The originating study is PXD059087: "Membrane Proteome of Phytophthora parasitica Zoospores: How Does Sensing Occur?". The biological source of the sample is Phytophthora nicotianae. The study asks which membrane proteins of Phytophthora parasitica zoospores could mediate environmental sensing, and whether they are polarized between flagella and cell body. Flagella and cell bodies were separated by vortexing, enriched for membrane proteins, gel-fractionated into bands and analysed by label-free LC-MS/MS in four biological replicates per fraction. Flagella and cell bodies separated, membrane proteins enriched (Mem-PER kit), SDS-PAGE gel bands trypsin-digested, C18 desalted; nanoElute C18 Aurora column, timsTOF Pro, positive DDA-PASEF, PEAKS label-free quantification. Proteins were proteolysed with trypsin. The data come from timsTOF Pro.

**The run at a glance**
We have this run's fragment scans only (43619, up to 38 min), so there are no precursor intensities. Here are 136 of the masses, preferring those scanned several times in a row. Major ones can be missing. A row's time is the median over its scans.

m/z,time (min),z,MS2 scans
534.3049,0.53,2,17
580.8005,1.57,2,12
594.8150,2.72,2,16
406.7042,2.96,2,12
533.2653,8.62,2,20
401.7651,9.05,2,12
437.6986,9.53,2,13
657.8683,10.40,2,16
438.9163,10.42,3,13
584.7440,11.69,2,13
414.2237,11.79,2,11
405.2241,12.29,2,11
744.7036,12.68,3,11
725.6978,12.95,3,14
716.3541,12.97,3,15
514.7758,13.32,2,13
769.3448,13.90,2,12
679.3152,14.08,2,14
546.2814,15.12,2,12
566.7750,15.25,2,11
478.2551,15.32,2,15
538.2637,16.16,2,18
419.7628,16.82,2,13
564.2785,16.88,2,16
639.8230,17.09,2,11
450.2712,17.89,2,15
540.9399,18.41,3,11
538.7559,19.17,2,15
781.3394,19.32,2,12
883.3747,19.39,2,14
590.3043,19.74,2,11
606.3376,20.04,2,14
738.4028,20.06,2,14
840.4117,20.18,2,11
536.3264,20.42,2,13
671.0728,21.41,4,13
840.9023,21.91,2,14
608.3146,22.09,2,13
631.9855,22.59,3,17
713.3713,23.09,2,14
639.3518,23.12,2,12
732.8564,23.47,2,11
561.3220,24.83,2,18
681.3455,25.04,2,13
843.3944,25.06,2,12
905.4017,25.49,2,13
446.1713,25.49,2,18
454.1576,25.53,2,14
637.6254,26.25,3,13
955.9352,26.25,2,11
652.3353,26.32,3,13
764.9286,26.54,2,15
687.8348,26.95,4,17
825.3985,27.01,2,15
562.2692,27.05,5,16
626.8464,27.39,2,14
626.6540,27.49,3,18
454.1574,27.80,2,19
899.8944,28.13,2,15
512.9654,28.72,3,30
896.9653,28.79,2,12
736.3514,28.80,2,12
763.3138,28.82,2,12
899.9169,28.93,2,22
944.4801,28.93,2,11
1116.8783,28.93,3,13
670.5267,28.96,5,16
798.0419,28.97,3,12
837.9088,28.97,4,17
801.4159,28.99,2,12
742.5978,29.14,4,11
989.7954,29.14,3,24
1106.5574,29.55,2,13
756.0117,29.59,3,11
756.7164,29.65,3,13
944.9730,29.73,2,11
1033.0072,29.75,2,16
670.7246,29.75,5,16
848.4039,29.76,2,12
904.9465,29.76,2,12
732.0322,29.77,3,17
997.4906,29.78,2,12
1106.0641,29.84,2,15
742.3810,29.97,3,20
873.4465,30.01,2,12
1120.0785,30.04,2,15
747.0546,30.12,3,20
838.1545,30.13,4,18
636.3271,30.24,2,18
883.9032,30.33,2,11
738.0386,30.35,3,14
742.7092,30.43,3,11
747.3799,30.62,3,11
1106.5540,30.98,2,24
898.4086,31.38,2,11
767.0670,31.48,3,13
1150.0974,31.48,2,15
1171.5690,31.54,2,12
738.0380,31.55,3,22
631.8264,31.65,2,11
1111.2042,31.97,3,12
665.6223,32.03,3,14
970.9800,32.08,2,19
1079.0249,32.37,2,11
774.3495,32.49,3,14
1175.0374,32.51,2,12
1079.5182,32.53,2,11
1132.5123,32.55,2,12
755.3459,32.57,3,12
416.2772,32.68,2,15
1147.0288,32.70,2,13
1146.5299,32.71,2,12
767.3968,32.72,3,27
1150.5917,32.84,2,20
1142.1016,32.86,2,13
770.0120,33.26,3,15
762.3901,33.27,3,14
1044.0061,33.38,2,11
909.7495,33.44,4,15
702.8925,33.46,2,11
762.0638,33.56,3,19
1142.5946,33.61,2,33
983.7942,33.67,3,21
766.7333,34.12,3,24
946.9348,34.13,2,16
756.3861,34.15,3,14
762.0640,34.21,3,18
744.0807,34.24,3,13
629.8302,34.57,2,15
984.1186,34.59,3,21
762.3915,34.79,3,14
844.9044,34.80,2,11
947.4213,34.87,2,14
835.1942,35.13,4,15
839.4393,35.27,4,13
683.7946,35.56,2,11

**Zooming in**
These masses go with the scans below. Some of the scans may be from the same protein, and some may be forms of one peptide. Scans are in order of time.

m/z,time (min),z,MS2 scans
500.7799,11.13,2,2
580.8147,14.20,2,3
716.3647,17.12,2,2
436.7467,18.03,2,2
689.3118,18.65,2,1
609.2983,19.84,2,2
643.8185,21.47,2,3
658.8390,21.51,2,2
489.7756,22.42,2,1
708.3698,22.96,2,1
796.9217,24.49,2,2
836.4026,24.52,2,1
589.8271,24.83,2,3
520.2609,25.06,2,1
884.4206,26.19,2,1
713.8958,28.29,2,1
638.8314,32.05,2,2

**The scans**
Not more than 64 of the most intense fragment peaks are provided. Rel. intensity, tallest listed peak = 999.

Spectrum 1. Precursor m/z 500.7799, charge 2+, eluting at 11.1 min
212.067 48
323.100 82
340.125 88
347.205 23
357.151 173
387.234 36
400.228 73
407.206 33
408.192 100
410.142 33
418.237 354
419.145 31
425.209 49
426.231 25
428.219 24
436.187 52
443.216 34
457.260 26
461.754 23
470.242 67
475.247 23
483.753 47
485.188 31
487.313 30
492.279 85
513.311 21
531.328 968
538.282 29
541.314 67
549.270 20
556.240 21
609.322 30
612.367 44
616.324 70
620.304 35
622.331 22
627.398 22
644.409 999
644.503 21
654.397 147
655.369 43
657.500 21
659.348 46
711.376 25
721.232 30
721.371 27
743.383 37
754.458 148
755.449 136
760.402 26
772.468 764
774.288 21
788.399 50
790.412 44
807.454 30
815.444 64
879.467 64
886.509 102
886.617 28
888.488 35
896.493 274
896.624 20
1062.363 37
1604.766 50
Fragment ions: [(347.205, "y3 +TAR"), (418.237, "y4 +A"), (531.328, "y5 +L"), (644.409, "y6 +I"), (772.468, "y7 +Q"), (886.509, "y8 +N"), (357.151, "b3 +NNQ"), (470.242, "b4 +I"), (400.228, "y4-18"), (513.311, "y5-18"), (754.458, "y7-18"), (755.449, "y7-17"), (212.067, "b2-17"), (340.125, "b3-17")]
Best candidate: NNQILATAR
Confidence: 0.99
Other candidates: -

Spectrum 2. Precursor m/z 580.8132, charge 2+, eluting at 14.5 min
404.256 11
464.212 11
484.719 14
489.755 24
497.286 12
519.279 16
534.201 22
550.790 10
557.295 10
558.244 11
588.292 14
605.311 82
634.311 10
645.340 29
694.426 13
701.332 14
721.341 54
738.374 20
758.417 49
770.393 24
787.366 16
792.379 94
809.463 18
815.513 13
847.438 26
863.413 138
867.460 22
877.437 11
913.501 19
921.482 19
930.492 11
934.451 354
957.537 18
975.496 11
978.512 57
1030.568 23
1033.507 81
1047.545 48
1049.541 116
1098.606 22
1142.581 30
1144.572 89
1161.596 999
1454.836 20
Fragment ions: [(404.256, "y4"), (519.279, "y5 +D"), (634.311, "y6 +D"), (721.341, "y7 +S"), (792.379, "y8 +A"), (863.413, "y9 +A"), (934.451, "y10 +A"), (1047.545, "y11 +L")]
Best candidate: ILAAASDDGSIK
Confidence: 0.99
Other candidates: -

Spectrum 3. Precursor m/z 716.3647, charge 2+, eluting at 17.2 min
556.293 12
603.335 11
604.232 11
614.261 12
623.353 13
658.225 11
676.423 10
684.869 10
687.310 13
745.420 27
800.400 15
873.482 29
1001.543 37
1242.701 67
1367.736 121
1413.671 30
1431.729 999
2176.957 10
Fragment ions: [(745.420, "y6"), (873.482, "y7 +Q"), (1001.543, "y8 +Q"), (1242.701, "y10 +LQ"), (687.310, "b5"), (556.293, "y9-18^2"), (1431.729, "parent")]
Best candidate: (ac)-M(ox)LQQQVDEVKR
Confidence: 0.90
Other candidates: -

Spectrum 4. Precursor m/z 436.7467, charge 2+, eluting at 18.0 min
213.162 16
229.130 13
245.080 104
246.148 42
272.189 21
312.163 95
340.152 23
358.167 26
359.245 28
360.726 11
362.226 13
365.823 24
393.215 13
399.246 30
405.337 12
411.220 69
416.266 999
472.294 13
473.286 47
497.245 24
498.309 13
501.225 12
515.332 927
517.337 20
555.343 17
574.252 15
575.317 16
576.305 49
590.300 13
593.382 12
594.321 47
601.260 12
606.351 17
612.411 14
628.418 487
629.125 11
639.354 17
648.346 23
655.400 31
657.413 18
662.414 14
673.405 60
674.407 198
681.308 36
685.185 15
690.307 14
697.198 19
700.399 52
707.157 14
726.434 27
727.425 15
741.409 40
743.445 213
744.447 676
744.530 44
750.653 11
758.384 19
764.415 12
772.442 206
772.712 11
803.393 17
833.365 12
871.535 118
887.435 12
Fragment ions: [(359.245, "y3 +IAR"), (416.266, "y4 +G"), (515.332, "y5 +V"), (628.418, "y6 +I"), (743.445, "y7 +D"), (245.080, "b2 +ED"), (358.167, "b3 +I"), (229.130, "y2-17"), (399.246, "y4-17"), (498.309, "y5-17"), (726.434, "y7-17"), (340.152, "b3-18"), (213.162, "IV internal")]
Best candidate: EDIVGIAR
Confidence: 0.99
Other candidates: -

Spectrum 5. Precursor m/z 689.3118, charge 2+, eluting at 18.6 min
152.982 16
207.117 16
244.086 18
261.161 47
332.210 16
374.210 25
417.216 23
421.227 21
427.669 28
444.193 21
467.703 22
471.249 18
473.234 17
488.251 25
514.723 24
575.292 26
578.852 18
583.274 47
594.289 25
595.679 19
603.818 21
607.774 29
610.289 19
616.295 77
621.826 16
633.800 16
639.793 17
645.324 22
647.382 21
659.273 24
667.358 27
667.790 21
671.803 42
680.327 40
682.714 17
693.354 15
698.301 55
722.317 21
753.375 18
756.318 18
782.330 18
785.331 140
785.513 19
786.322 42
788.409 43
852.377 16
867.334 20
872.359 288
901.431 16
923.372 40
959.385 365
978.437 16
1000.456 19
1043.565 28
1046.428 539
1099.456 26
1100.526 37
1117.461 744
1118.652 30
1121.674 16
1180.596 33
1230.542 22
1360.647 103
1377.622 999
Fragment ions: [(583.274, "y4"), (698.301, "y5 +D"), (785.331, "y6 +S"), (872.359, "y7 +S"), (959.385, "y8 +S"), (1046.428, "y9 +S"), (1117.461, "y10 +A"), (1230.542, "y11 +L"), (261.161, "b2 +FL"), (680.327, "b7"), (427.669, "y7-18^2"), (1099.456, "y10-18"), (488.251, "b5-18"), (575.292, "b6-18"), (1377.622, "parent")]
Best candidate: FLASSSSDC(cam)TFR
Confidence: 0.99
Other candidates: -

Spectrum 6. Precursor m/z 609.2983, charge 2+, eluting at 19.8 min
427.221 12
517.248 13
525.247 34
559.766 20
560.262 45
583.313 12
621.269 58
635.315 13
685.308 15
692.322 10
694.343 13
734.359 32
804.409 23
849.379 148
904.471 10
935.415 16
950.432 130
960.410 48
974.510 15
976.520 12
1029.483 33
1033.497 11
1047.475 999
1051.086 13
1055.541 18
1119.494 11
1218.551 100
Fragment ions: [(621.269, "y5"), (734.359, "y6 +I"), (849.379, "y7 +D"), (950.432, "y8 +T"), (1047.475, "y9 +P"), (559.766, "y10^2 +A"), (1029.483, "y9-18"), (427.221, "PTDI internal"), (685.308, "PTDIEE internal")]
Best candidate: VAPTDIEEGMR
Confidence: 0.99
Other candidates: -

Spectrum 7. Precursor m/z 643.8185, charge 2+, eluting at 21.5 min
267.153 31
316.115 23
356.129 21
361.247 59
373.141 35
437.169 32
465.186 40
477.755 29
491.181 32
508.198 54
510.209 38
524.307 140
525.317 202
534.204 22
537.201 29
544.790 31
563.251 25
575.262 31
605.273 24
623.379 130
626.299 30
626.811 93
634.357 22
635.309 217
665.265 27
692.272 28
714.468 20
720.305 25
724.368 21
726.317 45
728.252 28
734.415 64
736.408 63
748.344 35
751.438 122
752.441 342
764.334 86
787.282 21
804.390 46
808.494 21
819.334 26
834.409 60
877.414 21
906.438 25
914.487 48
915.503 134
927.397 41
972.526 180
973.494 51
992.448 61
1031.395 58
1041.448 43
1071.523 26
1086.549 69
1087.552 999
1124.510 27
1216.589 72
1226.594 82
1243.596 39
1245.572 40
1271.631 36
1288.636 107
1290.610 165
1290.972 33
Fragment ions: [(361.247, "y3 +LTK"), (524.307, "y4 +Y"), (623.379, "y5 +V"), (751.438, "y6 +Q"), (1086.549, "y9 +DGY"), (316.115, "b3 +AED"), (373.141, "b4 +G"), (734.415, "y6-17"), (477.755, "y8-17^2"), (635.309, "parent-17^2")]
Best candidate: AEDGYQVYLTK
Confidence: 0.99
Other candidates: -

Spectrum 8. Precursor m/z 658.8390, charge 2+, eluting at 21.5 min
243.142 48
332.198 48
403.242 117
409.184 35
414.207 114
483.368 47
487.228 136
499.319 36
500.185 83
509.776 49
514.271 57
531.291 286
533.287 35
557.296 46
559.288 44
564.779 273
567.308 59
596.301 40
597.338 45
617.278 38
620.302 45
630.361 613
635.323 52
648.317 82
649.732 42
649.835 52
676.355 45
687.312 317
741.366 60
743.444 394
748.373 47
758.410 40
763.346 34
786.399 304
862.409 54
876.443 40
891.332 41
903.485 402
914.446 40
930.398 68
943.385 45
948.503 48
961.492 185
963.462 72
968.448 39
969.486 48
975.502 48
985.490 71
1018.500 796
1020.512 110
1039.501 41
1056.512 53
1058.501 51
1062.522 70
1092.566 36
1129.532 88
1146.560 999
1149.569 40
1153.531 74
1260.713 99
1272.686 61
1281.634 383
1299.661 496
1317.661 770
Fragment ions: [(332.198, "y3 +ANK"), (531.291, "y5 +QA"), (630.361, "y6 +V"), (743.444, "y7 +I"), (903.485, "y8 +C(cam)"), (1018.500, "y9 +D"), (1146.560, "y10 +Q"), (687.312, "b6"), (914.446, "b8 +VQ"), (985.490, "b9 +A"), (1056.512, "b10 +A"), (514.271, "y5-17"), (1129.532, "y10-17"), (564.779, "y10-18^2"), (968.448, "b9-17"), (1039.501, "b10-17"), (1153.531, "b11-17"), (649.835, "parent-18^2")]
Best candidate: GLQDC(cam)IVQAANK
Confidence: 0.99
Other candidates: -

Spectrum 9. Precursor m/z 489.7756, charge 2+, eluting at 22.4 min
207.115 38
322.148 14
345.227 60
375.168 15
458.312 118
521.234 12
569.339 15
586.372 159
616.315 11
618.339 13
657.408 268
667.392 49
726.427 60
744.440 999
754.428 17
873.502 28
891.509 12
Fragment ions: [(345.227, "y3 +GLR"), (458.312, "y4 +I"), (586.372, "y5 +Q"), (657.408, "y6 +A"), (744.440, "y7 +S"), (891.509, "y8 +F"), (521.234, "b5"), (569.339, "y5-17"), (726.427, "y7-18"), (873.502, "y8-18"), (375.168, "b4-18"), (616.315, "b6-18"), (207.115, "a2")]
Best candidate: SFSAQIGLR
Confidence: 0.99
Other candidates: -

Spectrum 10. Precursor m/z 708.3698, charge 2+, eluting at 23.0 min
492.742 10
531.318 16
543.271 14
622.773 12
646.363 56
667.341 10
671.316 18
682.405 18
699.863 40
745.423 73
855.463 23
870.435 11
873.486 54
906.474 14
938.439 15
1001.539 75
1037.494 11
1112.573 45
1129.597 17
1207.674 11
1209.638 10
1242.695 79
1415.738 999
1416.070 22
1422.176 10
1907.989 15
Compared with scan 3, this peptide measures about 15.99 Da lighter. The peaks in common include that scan's y6, y7, y8 and y10. Moved by the same mass: that scan's b5 to 671.316.
Fragment ions: [(531.318, "y4"), (646.363, "y5 +D"), (745.423, "y6 +V"), (873.486, "y7 +Q"), (1001.539, "y8 +Q"), (1129.597, "y9 +Q"), (1242.695, "y10 +L"), (671.316, "b5"), (855.463, "y7-18"), (1112.573, "y9-17"), (699.863, "parent-17^2"), (1415.738, "parent")]
Best candidate: (ac)-MLQQQVDEVKR
Confidence: 0.99
Other candidates: -

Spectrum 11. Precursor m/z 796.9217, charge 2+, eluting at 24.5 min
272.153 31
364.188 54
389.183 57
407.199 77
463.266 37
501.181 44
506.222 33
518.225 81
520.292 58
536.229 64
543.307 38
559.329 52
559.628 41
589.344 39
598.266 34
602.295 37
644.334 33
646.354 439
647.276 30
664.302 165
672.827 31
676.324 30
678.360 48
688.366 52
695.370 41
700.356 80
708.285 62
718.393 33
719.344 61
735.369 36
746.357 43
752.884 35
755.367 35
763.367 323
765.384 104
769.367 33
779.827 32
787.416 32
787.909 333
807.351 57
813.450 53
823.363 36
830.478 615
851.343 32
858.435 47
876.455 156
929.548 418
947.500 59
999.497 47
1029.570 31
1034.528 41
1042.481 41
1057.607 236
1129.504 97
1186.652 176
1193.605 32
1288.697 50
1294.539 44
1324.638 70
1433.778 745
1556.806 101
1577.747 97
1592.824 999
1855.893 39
Fragment ions: [(559.329, "y5"), (646.354, "y6 +S"), (830.478, "y8 +LA"), (929.548, "y9 +V"), (1057.607, "y10 +Q"), (1186.652, "y11 +E"), (407.199, "b4"), (536.229, "b5 +E"), (664.302, "b6 +Q"), (763.367, "b7 +V"), (876.455, "b8 +L"), (947.500, "b9 +A"), (1034.528, "b10 +S"), (700.356, "y7-17"), (813.450, "y8-17"), (520.292, "y10-18^2"), (389.183, "b4-18"), (518.225, "b5-18"), (647.276, "b6-17"), (858.435, "b8-18"), (735.369, "a7"), (787.909, "parent-18^2")]
Best candidate: SAFTEQVLASNQVAK
Confidence: 0.99
Other candidates: -

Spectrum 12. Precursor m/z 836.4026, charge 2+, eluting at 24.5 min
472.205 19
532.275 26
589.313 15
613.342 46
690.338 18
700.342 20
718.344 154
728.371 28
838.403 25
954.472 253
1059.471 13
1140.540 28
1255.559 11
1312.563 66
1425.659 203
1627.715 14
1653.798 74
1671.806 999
Fragment ions: [(613.342, "y6"), (728.371, "y7 +D"), (954.472, "y9 +PE"), (1140.540, "y11 +GE"), (1255.559, "y12 +D"), (1312.563, "y13 +G"), (1425.659, "y14 +L"), (532.275, "b5"), (718.344, "b7 +GE"), (1059.471, "b10 +PED"), (700.342, "b7-18"), (1671.806, "parent")]
Best candidate: FVLGDGEPEDPQAAAR
Confidence: 0.90
Other candidates: -

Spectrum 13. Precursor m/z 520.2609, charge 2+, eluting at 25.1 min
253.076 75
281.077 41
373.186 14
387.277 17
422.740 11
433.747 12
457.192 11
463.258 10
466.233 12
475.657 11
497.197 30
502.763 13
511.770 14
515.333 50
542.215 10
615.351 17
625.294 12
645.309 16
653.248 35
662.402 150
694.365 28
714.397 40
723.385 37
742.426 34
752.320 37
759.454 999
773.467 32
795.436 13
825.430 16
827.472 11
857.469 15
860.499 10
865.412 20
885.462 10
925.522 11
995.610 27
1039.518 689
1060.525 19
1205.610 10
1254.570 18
Fragment ions: [(387.277, "y3 +VLR"), (515.333, "y4 +Q"), (662.402, "y5 +F"), (759.454, "y6 +P"), (281.077, "b2 +C(pyrocam)H"), (653.248, "b5 +PFQ"), (752.320, "b6 +V"), (865.412, "b7 +L"), (742.426, "y6-17"), (253.076, "a2"), (1039.518, "parent"), (373.186, "PFQ internal")]
Best candidate: C(pyrocam)HPFQVLR
Confidence: 0.75
Other candidates: -

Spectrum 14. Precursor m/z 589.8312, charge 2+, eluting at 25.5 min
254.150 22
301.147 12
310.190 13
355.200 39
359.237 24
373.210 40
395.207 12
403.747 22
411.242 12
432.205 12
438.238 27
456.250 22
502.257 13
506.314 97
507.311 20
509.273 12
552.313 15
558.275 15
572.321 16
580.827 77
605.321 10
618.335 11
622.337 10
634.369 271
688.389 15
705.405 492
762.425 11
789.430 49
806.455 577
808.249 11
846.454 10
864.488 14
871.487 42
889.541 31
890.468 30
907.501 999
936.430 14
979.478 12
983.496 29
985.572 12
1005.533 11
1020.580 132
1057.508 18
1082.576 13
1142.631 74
Fragment ions: none
Best candidate: unassigned

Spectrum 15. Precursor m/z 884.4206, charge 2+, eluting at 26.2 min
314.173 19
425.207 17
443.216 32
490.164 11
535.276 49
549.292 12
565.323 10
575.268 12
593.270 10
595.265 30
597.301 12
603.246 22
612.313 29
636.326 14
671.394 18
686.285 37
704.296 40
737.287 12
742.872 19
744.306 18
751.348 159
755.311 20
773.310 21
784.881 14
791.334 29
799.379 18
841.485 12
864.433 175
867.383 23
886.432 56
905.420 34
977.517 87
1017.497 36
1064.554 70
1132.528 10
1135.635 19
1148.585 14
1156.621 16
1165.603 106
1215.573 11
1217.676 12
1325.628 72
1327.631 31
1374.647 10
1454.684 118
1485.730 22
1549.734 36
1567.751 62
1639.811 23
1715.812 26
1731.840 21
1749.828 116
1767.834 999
Fragment ions: [(535.276, "y5"), (636.326, "y6 +T"), (751.348, "y7 +D"), (864.433, "y8 +L"), (977.517, "y9 +L"), (1064.554, "y10 +S"), (1165.603, "y11 +T"), (1325.628, "y12 +C(cam)"), (1454.684, "y13 +E"), (1567.751, "y14 +I"), (314.173, "b3 +EAI"), (443.216, "b4 +E"), (603.246, "b5 +C(cam)"), (704.296, "b6 +T"), (791.334, "b7 +S"), (1017.497, "b9 +LL"), (1132.528, "b10 +D"), (1148.585, "y11-17"), (1549.734, "y14-18"), (425.207, "b4-18"), (686.285, "b6-18"), (773.310, "b7-18"), (1215.573, "b11-18"), (1767.834, "parent")]
Best candidate: EAIEC(cam)TSLLDTSATEK
Confidence: 0.99
Other candidates: -

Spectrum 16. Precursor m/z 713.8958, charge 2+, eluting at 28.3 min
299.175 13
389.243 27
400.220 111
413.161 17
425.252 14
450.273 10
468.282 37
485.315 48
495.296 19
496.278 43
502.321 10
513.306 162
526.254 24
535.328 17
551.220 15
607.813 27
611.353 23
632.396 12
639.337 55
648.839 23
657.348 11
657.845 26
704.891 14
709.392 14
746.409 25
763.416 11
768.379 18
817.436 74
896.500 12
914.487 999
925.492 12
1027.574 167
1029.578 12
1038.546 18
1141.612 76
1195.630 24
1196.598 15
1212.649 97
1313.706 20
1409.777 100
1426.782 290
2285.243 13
Fragment ions: [(389.243, "y3 +IEK"), (502.321, "y4 +I"), (817.436, "y7 +ADE"), (914.487, "y8 +P"), (1027.574, "y9 +L"), (1141.612, "y10 +N"), (1212.649, "y11 +A"), (1313.706, "y12 +T"), (657.348, "y12^2"), (400.220, "b4"), (513.306, "b5 +L"), (1038.546, "b10"), (1195.630, "y11-17"), (648.839, "y12-17^2"), (495.296, "b5-18"), (496.278, "b5-17"), (704.891, "parent-18^2"), (1426.782, "parent"), (299.175, "ANL internal"), (526.254, "PADEI internal"), (639.337, "PADEII internal")]
Best candidate: ITANLPADEIIEK
Confidence: 0.99
Other candidates: -

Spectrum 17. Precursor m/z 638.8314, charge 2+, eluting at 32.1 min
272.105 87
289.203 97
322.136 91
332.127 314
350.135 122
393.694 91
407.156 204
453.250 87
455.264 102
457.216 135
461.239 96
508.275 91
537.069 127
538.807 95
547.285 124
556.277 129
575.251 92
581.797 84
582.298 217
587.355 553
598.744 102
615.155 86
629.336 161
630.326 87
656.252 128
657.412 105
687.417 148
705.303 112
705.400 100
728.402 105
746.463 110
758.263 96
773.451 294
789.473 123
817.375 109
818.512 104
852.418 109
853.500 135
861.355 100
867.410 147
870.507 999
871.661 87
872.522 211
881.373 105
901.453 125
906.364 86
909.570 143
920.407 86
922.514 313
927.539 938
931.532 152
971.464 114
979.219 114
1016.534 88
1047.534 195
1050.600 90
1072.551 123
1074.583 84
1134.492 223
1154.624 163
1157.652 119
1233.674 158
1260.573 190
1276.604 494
Fragment ions: [(587.355, "y5"), (773.451, "y7 +SV"), (870.507, "y8 +P"), (927.539, "y9 +G"), (1074.583, "y10 +F"), (350.135, "b3 +DSF"), (407.156, "b4 +G"), (455.264, "y9-18^2"), (332.127, "b3-18"), (322.136, "a3"), (630.326, "parent-17^2")]
Best candidate: DSFGPSVVEALR
Confidence: 0.90
Other candidates: -

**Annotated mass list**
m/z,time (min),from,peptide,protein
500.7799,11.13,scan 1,NNQILATAR,FAS-associated factor 2-B (W2JMC9)
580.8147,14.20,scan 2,ILAAASDDGSIK,Uncharacterized protein (W2H5J5)
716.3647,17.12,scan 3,(ac)-M(ox)LQQQVDEVKR,Signal peptidase complex catalytic subunit SEC11 (A0A0W8DF86)
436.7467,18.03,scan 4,EDIVGIAR,Signal peptidase complex catalytic subunit SEC11 (A0A0W8DF86)
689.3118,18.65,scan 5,FLASSSSDC(cam)TFR,Uncharacterized protein (W2H5J5)
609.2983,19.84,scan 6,VAPTDIEEGMR,26S protease regulatory subunit 7 (W2NGV4)
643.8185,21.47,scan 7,AEDGYQVYLTK,Signal peptidase complex catalytic subunit SEC11 (A0A0W8DF86)
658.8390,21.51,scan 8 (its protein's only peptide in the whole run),GLQDC(cam)IVQAANK,EF-hand domain-containing protein (A0A0W8DWC5) (rests on one peptide)
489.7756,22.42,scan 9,SFSAQIGLR,Carbohydrate-binding domain-containing protein (W2MDE8)
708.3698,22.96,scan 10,(ac)-MLQQQVDEVKR,Signal peptidase complex catalytic subunit SEC11 (A0A0W8DF86)
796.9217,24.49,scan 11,SAFTEQVLASNQVAK,Eukaryotic translation initiation factor 5-1 (W2GSD9)
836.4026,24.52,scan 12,FVLGDGEPEDPQAAAR,FAS-associated factor 2-B (W2JMC9)
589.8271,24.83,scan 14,not assigned,-
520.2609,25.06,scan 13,C(pyrocam)HPFQVLR (uncertain),"60S ribosomal protein L10 (W2K750), if the peptide is right"
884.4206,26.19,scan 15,EAIEC(cam)TSLLDTSATEK,Carbohydrate-binding domain-containing protein (W2MDE8)
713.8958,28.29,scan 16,ITANLPADEIIEK,FAS-associated factor 2-B (W2JMC9)
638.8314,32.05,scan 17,DSFGPSVVEALR,60S ribosomal protein L10 (W2K750)

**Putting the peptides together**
- Scans 1, 12 and 16: 3 peptides of FAS-associated factor 2-B (AM587_10005028, W2JMC9). These scans cover residues 52-67, 182-194 and 202-210 of its 393 residues.
- Scans 2 and 5: 2 peptides of Uncharacterized protein (L915_06243, W2H5J5). These scans cover residues 567-578 and 609-620 of its 624 residues.
- Scans 3, 4, 7 and 10: 3 peptides of Signal peptidase complex catalytic subunit SEC11 (AM587_10014159, A0A0W8DF86). These scans cover residues 1-11, 129-139 and 161-168 of its 204 residues.
- Scans 9 and 15: 2 peptides of Carbohydrate-binding domain-containing protein (L914_18543, W2MDE8). These scans cover residues 355-379 of its 408 residues.